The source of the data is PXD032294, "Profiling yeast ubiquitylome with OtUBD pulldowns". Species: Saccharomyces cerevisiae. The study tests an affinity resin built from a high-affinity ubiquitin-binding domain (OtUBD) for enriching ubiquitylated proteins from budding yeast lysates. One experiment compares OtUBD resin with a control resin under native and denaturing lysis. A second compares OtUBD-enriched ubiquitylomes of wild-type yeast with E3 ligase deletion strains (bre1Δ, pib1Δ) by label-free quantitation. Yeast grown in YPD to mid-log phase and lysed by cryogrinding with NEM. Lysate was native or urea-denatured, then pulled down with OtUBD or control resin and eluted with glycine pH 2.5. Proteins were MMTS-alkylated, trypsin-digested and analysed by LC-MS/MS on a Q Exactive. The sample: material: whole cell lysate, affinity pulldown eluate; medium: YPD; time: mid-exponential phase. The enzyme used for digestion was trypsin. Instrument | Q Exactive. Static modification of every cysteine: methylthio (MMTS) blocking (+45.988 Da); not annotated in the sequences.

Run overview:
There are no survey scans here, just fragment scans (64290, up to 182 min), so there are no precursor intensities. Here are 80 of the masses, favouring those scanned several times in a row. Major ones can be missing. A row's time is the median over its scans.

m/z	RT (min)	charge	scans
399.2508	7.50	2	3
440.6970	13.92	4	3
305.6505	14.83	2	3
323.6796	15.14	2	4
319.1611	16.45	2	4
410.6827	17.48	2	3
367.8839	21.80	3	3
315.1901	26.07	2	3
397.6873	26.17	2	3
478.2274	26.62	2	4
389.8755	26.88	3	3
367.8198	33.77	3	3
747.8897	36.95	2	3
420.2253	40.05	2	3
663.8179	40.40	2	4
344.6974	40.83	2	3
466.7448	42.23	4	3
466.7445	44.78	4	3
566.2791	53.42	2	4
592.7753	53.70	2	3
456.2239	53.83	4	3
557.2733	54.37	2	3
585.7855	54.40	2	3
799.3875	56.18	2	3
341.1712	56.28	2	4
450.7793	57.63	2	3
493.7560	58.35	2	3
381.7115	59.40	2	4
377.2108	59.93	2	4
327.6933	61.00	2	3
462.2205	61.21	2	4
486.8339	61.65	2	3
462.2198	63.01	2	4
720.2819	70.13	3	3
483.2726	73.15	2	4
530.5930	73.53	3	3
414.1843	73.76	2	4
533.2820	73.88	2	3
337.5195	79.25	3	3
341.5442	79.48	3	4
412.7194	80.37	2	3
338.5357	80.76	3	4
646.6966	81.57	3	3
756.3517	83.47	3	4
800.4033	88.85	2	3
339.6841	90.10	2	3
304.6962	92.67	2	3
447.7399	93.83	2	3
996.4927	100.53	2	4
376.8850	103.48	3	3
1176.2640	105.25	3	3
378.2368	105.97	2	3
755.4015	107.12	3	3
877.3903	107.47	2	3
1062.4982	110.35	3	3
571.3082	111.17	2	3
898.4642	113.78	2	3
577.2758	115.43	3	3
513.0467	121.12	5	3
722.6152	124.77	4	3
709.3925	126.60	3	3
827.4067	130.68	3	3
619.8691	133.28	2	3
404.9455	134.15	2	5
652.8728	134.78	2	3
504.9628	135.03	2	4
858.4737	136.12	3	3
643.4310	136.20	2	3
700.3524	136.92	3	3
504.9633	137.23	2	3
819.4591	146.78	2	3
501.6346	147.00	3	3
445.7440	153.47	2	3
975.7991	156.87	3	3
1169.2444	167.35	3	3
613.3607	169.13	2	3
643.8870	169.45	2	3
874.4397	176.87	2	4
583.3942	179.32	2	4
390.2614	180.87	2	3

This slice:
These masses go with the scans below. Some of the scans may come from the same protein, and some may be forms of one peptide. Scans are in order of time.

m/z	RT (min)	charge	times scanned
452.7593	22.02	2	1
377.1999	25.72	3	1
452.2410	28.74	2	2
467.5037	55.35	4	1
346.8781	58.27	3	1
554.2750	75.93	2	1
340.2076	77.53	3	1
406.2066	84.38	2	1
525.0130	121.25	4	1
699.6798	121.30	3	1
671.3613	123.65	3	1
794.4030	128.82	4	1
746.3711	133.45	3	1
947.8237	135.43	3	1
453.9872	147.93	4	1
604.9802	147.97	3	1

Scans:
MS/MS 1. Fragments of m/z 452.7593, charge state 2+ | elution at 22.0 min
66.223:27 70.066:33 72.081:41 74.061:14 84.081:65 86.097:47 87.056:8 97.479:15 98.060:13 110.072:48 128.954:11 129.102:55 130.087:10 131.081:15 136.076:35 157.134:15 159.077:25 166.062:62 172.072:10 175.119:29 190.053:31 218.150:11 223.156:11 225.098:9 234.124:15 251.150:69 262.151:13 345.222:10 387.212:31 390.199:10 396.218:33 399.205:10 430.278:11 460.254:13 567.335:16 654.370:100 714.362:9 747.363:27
Rank 1: IHSHVGVR (0.99)
Source protein: GPI-anchor transamidase (GPI8, P49018)
Annotation:
66.223 27 ?
70.066 33 ?
72.081 41 imm. V
74.061 14 ?
84.081 65 ?
86.097 47 imm. L/I
87.056 8 ?
97.479 15 ?
98.060 13 ?
110.072 48 imm. H
128.954 11 ?
129.102 55 ?
130.087 10 ?
131.081 15 ?
136.076 35 ?
157.134 15 ?
159.077 25 ?
166.062 62 ?
172.072 10 ?
175.119 29 y1
190.053 31 ?
218.150 11 ?
223.156 11 a2
225.098 9 int. HS
234.124 15 ?
251.150 69 b2
262.151 13 ?
345.222 10 ?
387.212 31 y7-H2O++
390.199 10 ?
396.218 33 y7++
399.205 10 ?
430.278 11 y4
460.254 13 ?
567.335 16 y5
654.370 100 y6
714.362 9 ?
747.363 27 ?

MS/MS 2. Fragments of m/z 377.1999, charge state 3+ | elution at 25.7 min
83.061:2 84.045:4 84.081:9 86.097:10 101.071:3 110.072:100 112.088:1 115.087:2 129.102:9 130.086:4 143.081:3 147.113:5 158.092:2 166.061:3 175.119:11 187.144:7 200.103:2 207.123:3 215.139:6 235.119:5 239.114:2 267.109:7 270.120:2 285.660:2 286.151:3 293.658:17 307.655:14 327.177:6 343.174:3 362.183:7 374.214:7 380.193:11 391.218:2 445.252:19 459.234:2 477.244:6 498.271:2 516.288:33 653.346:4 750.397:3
Rank 1: HEIPHAAAQR (0.99)
Source protein: Low affinity vacuolar monovalent cation/H(+) antiporter (VNX1, P42839)
Annotation:
83.061 2 ?
84.045 4 imm. E-H2O
84.081 9 ?
86.097 10 imm. L/I
101.071 3 imm. Q
110.072 100 imm. H
112.088 1 imm. R-NH3
115.087 2 int. AA-CO
129.102 9 ?
130.086 4 ?
143.081 3 int. AA
147.113 5 ?
158.092 2 y1-NH3
166.061 3 ?
175.119 11 y1
187.144 7 ?
200.103 2 int. AQ
207.123 3 int. PH-CO
215.139 6 ?
235.119 5 int. PH
239.114 2 a2
267.109 7 b2
270.120 2 ?
285.660 2 ?
286.151 3 y2-NH3
293.658 17 ?
307.655 14 b5++
327.177 6 y6++
343.174 3 b6++
362.183 7 b3-H2O
374.214 7 y3
380.193 11 b3
391.218 2 ?
445.252 19 y4
459.234 2 b4-H2O
477.244 6 b4
498.271 2 ?
516.288 33 y5
653.346 4 y6
750.397 3 y7

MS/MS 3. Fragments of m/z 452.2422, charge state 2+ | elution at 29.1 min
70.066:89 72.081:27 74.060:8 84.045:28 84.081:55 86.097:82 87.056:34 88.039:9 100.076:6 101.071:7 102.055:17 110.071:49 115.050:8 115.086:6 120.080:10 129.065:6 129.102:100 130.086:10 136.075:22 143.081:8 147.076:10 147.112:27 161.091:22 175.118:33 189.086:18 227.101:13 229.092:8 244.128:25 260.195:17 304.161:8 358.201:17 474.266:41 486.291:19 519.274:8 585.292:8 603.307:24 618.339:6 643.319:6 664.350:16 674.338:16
Rank 1: STPVSTPSK (0.80)
Source protein: Proteasome-interacting protein CIC1 (CIC1, P38779), if the peptide is right
Annotation:
70.066 89 imm. P
72.081 27 imm. V
74.060 8 imm. T
84.045 28 ?
84.081 55 imm. K-NH3
86.097 82 ?
87.056 34 ?
88.039 9 ?
100.076 6 ?
101.071 7 ?
102.055 17 ?
110.071 49 ?
115.050 8 ?
115.086 6 ?
120.080 10 ?
129.065 6 ?
129.102 100 y1-H2O
130.086 10 y1-NH3
136.075 22 ?
143.081 8 ?
147.076 10 ?
147.112 27 y1
161.091 22 a2
175.118 33 ?
189.086 18 b2
227.101 13 ?
229.092 8 ?
244.128 25 ?
260.195 17 ?
304.161 8 ?
358.201 17 y7++
474.266 41 ?
486.291 19 ?
519.274 8 y5
585.292 8 ?
603.307 24 ?
618.339 6 y6
643.319 6 ?
664.350 16 ?
674.338 16 ?

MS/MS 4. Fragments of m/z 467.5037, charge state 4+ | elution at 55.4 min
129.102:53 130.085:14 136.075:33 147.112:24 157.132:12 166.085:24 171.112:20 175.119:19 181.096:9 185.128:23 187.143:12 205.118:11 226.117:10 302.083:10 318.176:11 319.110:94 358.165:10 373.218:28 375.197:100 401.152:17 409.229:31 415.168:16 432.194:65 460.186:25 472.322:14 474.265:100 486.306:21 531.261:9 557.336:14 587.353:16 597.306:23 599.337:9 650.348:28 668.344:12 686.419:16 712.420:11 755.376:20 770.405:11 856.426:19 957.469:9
Rank 1: LKEEVLTPTTSASTPHR (0.99)
Source protein: Low affinity vacuolar monovalent cation/H(+) antiporter (VNX1, P42839)
Annotation:
129.102 53 ?
130.085 14 ?
136.075 33 ?
147.112 24 ?
157.132 12 ?
166.085 24 ?
171.112 20 ?
175.119 19 y1
181.096 9 ?
185.128 23 ?
187.143 12 ?
205.118 11 y3++
226.117 10 ?
302.083 10 ?
318.176 11 ?
319.110 94 ?
358.165 10 ?
373.218 28 ?
375.197 100 ?
401.152 17 ?
409.229 31 y3
415.168 16 ?
432.194 65 ?
460.186 25 ?
472.322 14 ?
474.265 100 ?
486.306 21 ?
531.261 9 ?
557.336 14 ?
587.353 16 ?
597.306 23 y5
599.337 9 b5
650.348 28 ?
668.344 12 y6
686.419 16 ?
712.420 11 b6
755.376 20 y7
770.405 11 ?
856.426 19 y8
957.469 9 y9

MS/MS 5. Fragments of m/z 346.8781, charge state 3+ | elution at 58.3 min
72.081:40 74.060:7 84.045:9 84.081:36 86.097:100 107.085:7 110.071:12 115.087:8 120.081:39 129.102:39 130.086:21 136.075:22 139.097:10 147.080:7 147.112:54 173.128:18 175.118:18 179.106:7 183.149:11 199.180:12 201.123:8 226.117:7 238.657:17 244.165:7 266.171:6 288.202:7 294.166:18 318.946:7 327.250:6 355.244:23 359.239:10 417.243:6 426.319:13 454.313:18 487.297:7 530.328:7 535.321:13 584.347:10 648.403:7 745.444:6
Rank 1: RHPLALGFK (0.99)
Source protein: Low affinity vacuolar monovalent cation/H(+) antiporter (VNX1, P42839)
Annotation:
72.081 40 ?
74.060 7 y1++
84.045 9 ?
84.081 36 imm. K-NH3
86.097 100 imm. L/I
107.085 7 ?
110.071 12 imm. H
115.087 8 ?
120.081 39 imm. F
129.102 39 y1-H2O
130.086 21 y1-NH3
136.075 22 ?
139.097 10 ?
147.080 7 ?
147.112 54 y1
173.128 18 ?
175.118 18 ?
179.106 7 ?
183.149 11 ?
199.180 12 ?
201.123 8 ?
226.117 7 ?
238.657 17 ?
244.165 7 ?
266.171 6 a2
288.202 7 ?
294.166 18 b2
318.946 7 ?
327.250 6 ?
355.244 23 ?
359.239 10 ?
417.243 6 ?
426.319 13 ?
454.313 18 ?
487.297 7 ?
530.328 7 ?
535.321 13 y5
584.347 10 ?
648.403 7 y6
745.444 6 b7

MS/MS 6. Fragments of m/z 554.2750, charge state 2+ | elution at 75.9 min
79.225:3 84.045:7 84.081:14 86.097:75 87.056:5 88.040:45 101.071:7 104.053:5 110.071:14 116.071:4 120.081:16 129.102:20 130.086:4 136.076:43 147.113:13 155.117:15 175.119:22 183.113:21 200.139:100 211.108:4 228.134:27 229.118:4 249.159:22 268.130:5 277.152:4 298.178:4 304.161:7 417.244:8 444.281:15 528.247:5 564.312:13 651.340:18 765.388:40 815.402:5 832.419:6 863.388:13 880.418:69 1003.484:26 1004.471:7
Rank 1: NLDNSFIER (0.99)
Source protein: SIT4-associating protein SAP155 (SAP155, P43612)
Annotation:
79.225 3 ?
84.045 7 imm. E-H2O
84.081 14 ?
86.097 75 imm. L/I
87.056 5 a1
88.040 45 imm. D
101.071 7 ?
104.053 5 ?
110.071 14 ?
116.071 4 ?
120.081 16 imm. F
129.102 20 ?
130.086 4 ?
136.076 43 ?
147.113 13 ?
155.117 15 ?
175.119 22 y1
183.113 21 ?
200.139 100 a2
211.108 4 b2-NH3
228.134 27 b2
229.118 4 int. LD
249.159 22 ?
268.130 5 ?
277.152 4 ?
298.178 4 ?
304.161 7 y2
417.244 8 y3
444.281 15 ?
528.247 5 ?
564.312 13 y4
651.340 18 y5
765.388 40 y6
815.402 5 ?
832.419 6 ?
863.388 13 y7-NH3
880.418 69 y7
1003.484 26 ?
1004.471 7 ?

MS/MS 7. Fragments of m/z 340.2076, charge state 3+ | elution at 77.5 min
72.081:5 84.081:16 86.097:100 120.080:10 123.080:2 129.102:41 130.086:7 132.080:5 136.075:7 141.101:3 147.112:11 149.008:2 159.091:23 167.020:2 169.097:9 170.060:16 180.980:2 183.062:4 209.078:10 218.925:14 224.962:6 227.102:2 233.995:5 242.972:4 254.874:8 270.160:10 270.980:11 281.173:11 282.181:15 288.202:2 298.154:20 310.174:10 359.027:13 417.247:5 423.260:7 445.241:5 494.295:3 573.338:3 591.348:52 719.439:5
Rank 1: IWKPALYK (0.99)
Source protein: Low affinity vacuolar monovalent cation/H(+) antiporter (VNX1, P42839)
Annotation:
72.081 5 ?
84.081 16 imm. K-NH3
86.097 100 imm. L/I
120.080 10 ?
123.080 2 ?
129.102 41 y1-H2O
130.086 7 y1-NH3
132.080 5 ?
136.075 7 imm. Y
141.101 3 int. PA-CO
147.112 11 y1
149.008 2 ?
159.091 23 imm. W
167.020 2 ?
169.097 9 int. PA
170.060 16 ?
180.980 2 ?
183.062 4 ?
209.078 10 ?
218.925 14 ?
224.962 6 ?
227.102 2 ?
233.995 5 ?
242.972 4 ?
254.874 8 ?
270.160 10 ?
270.980 11 ?
281.173 11 ?
282.181 15 int. PAL
288.202 2 ?
298.154 20 ?
310.174 10 y2
359.027 13 ?
417.247 5 ?
423.260 7 y3
445.241 5 int. PALY
494.295 3 y4
573.338 3 ?
591.348 52 y5
719.439 5 y6

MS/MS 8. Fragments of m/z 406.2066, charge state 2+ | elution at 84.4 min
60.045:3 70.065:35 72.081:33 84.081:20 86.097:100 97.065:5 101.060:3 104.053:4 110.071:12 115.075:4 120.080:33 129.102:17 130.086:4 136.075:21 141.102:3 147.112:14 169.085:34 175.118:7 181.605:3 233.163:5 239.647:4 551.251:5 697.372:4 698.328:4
Rank 1: unknown

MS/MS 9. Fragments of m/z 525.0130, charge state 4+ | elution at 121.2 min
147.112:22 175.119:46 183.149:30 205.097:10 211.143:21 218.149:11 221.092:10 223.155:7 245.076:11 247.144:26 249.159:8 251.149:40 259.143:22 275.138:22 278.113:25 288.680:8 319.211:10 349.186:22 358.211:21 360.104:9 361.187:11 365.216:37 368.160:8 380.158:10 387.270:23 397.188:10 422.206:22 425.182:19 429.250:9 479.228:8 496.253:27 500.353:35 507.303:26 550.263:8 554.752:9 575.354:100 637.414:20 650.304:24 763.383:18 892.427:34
Rank 1: LHHFDLETDEDAVPIFAK (0.99)
Source protein: Uncharacterized protein YGR266W (YGR266W, P53326)
Annotation:
147.112 22 y1
175.119 46 ?
183.149 30 ?
205.097 10 ?
211.143 21 ?
218.149 11 y2
221.092 10 ?
223.155 7 a2
245.076 11 ?
247.144 26 ?
249.159 8 ?
251.149 40 b2
259.143 22 ?
275.138 22 ?
278.113 25 ?
288.680 8 ?
319.211 10 ?
349.186 22 ?
358.211 21 int. PIF
360.104 9 int. DED
361.187 11 ?
365.216 37 y3
368.160 8 ?
380.158 10 ?
387.270 23 ?
397.188 10 ?
422.206 22 ?
425.182 19 ?
429.250 9 int. PIFA
479.228 8 ?
496.253 27 ?
500.353 35 ?
507.303 26 ?
550.263 8 ?
554.752 9 b9++
575.354 100 y5
637.414 20 ?
650.304 24 b5
763.383 18 b6
892.427 34 b7

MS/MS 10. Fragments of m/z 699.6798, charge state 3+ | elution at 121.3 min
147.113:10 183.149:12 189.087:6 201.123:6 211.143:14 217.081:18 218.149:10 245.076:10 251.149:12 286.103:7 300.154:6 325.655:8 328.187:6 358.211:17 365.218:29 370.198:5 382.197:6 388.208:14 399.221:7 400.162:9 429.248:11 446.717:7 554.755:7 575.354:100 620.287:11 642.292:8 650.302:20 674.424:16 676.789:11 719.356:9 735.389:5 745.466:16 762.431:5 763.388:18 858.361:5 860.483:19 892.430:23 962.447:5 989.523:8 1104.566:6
Same neutral mass as scan 9, in a different charge state and at about the same time. Recurring here: scan 9's b5, b6, b7, b9++, y1, y2, y3 and y5.
Rank 1: LHHFDLETDEDAVPIFAK (0.99)
Source protein: Uncharacterized protein YGR266W (YGR266W, P53326)
Annotation:
147.113 10 y1
183.149 12 int. PI-CO
189.087 6 int. TD-CO
201.123 6 y2-NH3
211.143 14 int. PI
217.081 18 int. TD
218.149 10 y2
245.076 10 int. DE
251.149 12 b2
286.103 7 ?
300.154 6 ?
325.655 8 b5++
328.187 6 ?
358.211 17 int. PIF
365.218 29 y3
370.198 5 b3-H2O
382.197 6 b6++
388.208 14 b3
399.221 7 ?
400.162 9 int. HFD
429.248 11 int. PIFA
446.717 7 b7++
554.755 7 b9++
575.354 100 y5
620.287 11 ?
642.292 8 ?
650.302 20 b5
674.424 16 y6
676.789 11 b11++
719.356 9 ?
735.389 5 a6
745.466 16 y7
762.431 5 ?
763.388 18 b6
858.361 5 ?
860.483 19 y8
892.430 23 b7
962.447 5 ?
989.523 8 y9
1104.566 6 y10

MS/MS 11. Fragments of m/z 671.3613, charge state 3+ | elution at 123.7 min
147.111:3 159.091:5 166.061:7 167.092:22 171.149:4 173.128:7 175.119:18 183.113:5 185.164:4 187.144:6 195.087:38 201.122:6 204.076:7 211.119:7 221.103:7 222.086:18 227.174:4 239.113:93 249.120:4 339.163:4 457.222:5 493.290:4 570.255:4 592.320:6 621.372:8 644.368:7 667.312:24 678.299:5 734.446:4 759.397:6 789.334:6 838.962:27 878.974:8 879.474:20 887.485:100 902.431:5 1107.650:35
Rank 1: THPPSNRDPIYLGYLLR (0.90)
Source protein: SIT4-associating protein SAP155 (SAP155, P43612)
Annotation:
147.111 3 ?
159.091 5 ?
166.061 7 ?
167.092 22 ?
171.149 4 ?
173.128 7 ?
175.119 18 y1
183.113 5 ?
185.164 4 ?
187.144 6 ?
195.087 38 ?
201.122 6 ?
204.076 7 ?
211.119 7 a2
221.103 7 b2-H2O
222.086 18 ?
227.174 4 int. LL
239.113 93 b2
249.120 4 ?
339.163 4 ?
457.222 5 ?
493.290 4 ?
570.255 4 ?
592.320 6 ?
621.372 8 y5
644.368 7 ?
667.312 24 int. PPSNRD
678.299 5 ?
734.446 4 y6
759.397 6 ?
789.334 6 ?
838.962 27 y14++
878.974 8 y15-NH3++
879.474 20 ?
887.485 100 y15++
902.431 5 ?
1107.650 35 y9

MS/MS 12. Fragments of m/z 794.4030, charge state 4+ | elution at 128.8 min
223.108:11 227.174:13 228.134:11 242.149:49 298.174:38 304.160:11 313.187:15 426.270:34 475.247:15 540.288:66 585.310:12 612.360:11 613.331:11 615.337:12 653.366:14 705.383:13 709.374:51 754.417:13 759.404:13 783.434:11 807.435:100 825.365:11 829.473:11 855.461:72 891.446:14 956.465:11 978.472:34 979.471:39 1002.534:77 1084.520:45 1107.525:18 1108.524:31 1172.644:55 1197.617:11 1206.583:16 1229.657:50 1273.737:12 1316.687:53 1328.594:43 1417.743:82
Rank 1: LQKLENDDQINSYPVTSGGLFTTIHVER (0.90)
Source protein: Uncharacterized protein YGR266W (YGR266W, P53326)
Annotation:
223.108 11 ?
227.174 13 ?
228.134 11 int. IN
242.149 49 b2
298.174 38 b5-NH3++
304.160 11 y2
313.187 15 ?
426.270 34 ?
475.247 15 ?
540.288 66 y4
585.310 12 ?
612.360 11 b5
613.331 11 ?
615.337 12 y11++
653.366 14 y5
705.383 13 ?
709.374 51 y13++
754.417 13 y6
759.404 13 ?
783.434 11 ?
807.435 100 y15++
825.365 11 ?
829.473 11 ?
855.461 72 y7
891.446 14 ?
956.465 11 b8
978.472 34 ?
979.471 39 ?
1002.534 77 y8
1084.520 45 b9
1107.525 18 ?
1108.524 31 ?
1172.644 55 y10
1197.617 11 b10
1206.583 16 ?
1229.657 50 y11
1273.737 12 ?
1316.687 53 y12
1328.594 43 ?
1417.743 82 y13

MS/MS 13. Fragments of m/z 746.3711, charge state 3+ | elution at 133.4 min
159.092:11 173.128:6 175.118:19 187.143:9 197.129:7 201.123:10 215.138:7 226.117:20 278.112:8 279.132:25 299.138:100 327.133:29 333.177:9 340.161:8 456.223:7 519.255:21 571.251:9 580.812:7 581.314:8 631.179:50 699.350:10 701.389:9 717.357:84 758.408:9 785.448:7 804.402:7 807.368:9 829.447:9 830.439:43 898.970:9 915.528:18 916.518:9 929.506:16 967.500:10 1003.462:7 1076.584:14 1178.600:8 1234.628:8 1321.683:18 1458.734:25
Rank 1: YYNPQIHSSAFVLPTWADK (0.99)
Source protein: Spermine synthase SPE4 (SPE4, Q12455)
Annotation:
159.092 11 imm. W
173.128 6 ?
175.118 19 ?
187.143 9 ?
197.129 7 ?
201.123 10 ?
215.138 7 ?
226.117 20 int. PQ
278.112 8 int. YN
279.132 25 ?
299.138 100 a2
327.133 29 b2
333.177 9 y3
340.161 8 int. NPQ
456.223 7 int. PTWA
519.255 21 y4
571.251 9 int. PTWAD
580.812 7 ?
581.314 8 ?
631.179 50 ?
699.350 10 y6-H2O
701.389 9 ?
717.357 84 y6
758.408 9 ?
785.448 7 ?
804.402 7 ?
807.368 9 ?
829.447 9 ?
830.439 43 y7
898.970 9 y16++
915.528 18 ?
916.518 9 ?
929.506 16 y8
967.500 10 ?
1003.462 7 b8
1076.584 14 y9
1178.600 8 ?
1234.628 8 ?
1321.683 18 y12
1458.734 25 y13

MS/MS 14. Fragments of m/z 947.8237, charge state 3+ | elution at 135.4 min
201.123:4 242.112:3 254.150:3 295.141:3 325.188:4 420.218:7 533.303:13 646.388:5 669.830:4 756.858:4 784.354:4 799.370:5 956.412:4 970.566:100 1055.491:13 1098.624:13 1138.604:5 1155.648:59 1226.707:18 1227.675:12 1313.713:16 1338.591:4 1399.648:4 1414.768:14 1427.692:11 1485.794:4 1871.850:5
Rank 1: unidentified

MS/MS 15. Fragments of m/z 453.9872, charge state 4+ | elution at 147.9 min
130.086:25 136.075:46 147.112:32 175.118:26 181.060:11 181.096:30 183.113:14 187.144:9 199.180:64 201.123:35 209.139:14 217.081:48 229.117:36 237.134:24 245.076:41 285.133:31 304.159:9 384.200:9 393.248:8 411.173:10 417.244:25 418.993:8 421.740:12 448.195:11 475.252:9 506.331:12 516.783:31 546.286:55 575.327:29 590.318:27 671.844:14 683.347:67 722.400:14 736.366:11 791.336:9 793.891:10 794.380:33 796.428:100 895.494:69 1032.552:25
Rank 1: ILDEYFHVLHELER (0.99)
Source protein: SIT4-associating protein SAP155 (SAP155, P43612)
Annotation:
130.086 25 ?
136.075 46 imm. Y
147.112 32 ?
175.118 26 y1
181.060 11 ?
181.096 30 ?
183.113 14 ?
187.144 9 ?
199.180 64 a2
201.123 35 int. LD-CO
209.139 14 int. HV-CO
217.081 48 int. DE-CO
229.117 36 int. LD
237.134 24 int. HV
245.076 41 int. DE
285.133 31 int. FH
304.159 9 y2
384.200 9 int. FHV
393.248 8 ?
411.173 10 ?
417.244 25 y3
418.993 8 ?
421.740 12 ?
448.195 11 int. YFH
475.252 9 ?
506.331 12 ?
516.783 31 y8++
546.286 55 y4
575.327 29 ?
590.318 27 y9++
671.844 14 y10++
683.347 67 y5
722.400 14 ?
736.366 11 y11++
791.336 9 ?
793.891 10 y12++
794.380 33 ?
796.428 100 y6
895.494 69 y7
1032.552 25 y8

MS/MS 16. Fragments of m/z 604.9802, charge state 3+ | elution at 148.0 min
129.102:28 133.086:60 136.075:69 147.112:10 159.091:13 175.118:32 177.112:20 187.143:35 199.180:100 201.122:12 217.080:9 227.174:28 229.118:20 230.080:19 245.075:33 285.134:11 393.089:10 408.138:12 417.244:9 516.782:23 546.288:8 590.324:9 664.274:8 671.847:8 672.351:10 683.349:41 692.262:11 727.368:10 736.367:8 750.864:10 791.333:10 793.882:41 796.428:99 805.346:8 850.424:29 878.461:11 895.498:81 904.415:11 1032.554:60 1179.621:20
Same neutral mass as scan 15, at another charge and at about the same time. Recurring here: that scan's y5, y6, y7, y8, y8++, y10++, y11++ and y12++.
Rank 1: ILDEYFHVLHELER (0.99)
Source protein: SIT4-associating protein SAP155 (SAP155, P43612)
Annotation:
129.102 28 ?
133.086 60 ?
136.075 69 imm. Y
147.112 10 ?
159.091 13 ?
175.118 32 y1
177.112 20 ?
187.143 35 ?
199.180 100 a2
201.122 12 int. LD-CO
217.080 9 int. DE-CO
227.174 28 b2
229.118 20 int. LD
230.080 19 ?
245.075 33 int. DE
285.134 11 int. FH
393.089 10 ?
408.138 12 int. DEY
417.244 9 y3
516.782 23 y8++
546.288 8 y4
590.324 9 ?
664.274 8 ?
671.847 8 y10++
672.351 10 y10++ isotope
683.349 41 y5
692.262 11 ?
727.368 10 y11-H2O++
736.367 8 y11++
750.864 10 ?
791.333 10 ?
793.882 41 y12++
796.428 99 y6
805.346 8 ?
850.424 29 y13++
878.461 11 ?
895.498 81 y7
904.415 11 ?
1032.554 60 y8
1179.621 20 y9

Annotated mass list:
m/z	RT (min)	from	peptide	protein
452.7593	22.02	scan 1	IHSHVGVR	GPI8
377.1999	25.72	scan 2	HEIPHAAAQR	VNX1
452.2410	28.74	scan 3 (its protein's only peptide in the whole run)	STPVSTPSK (uncertain)	CIC1, if the peptide is right (rests on one peptide)
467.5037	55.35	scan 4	LKEEVLTPTTSASTPHR	VNX1
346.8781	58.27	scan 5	RHPLALGFK	VNX1
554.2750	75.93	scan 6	NLDNSFIER	SAP155
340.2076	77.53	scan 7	IWKPALYK	VNX1
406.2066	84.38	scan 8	unknown	-
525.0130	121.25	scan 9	LHHFDLETDEDAVPIFAK	YGR266W
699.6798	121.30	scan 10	LHHFDLETDEDAVPIFAK	YGR266W
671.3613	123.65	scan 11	THPPSNRDPIYLGYLLR	SAP155
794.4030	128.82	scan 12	LQKLENDDQINSYPVTSGGLFTTIHVER	YGR266W
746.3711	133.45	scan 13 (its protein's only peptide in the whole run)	YYNPQIHSSAFVLPTWADK	SPE4 (rests on one peptide)
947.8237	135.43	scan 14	unknown	-
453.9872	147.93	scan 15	ILDEYFHVLHELER	SAP155
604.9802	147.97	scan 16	ILDEYFHVLHELER	SAP155

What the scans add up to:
- Scans 2, 4, 5 and 7: 4 peptides of Low affinity vacuolar monovalent cation/H(+) antiporter (VNX1, P42839). These scans cover residues 20-36, 205-212, 379-388 and 444-452 of its 908 residues.
- Scans 6, 11, 15 and 16: 3 peptides of SIT4-associating protein SAP155 (SAP155, P43612). These scans cover residues 18-31, 136-144 and 498-514 of its 1002 residues.
- Scans 9, 10 and 12: 2 peptides of Uncharacterized protein YGR266W (YGR266W, P53326). These scans cover residues 563-580 and 637-664 of its 701 residues.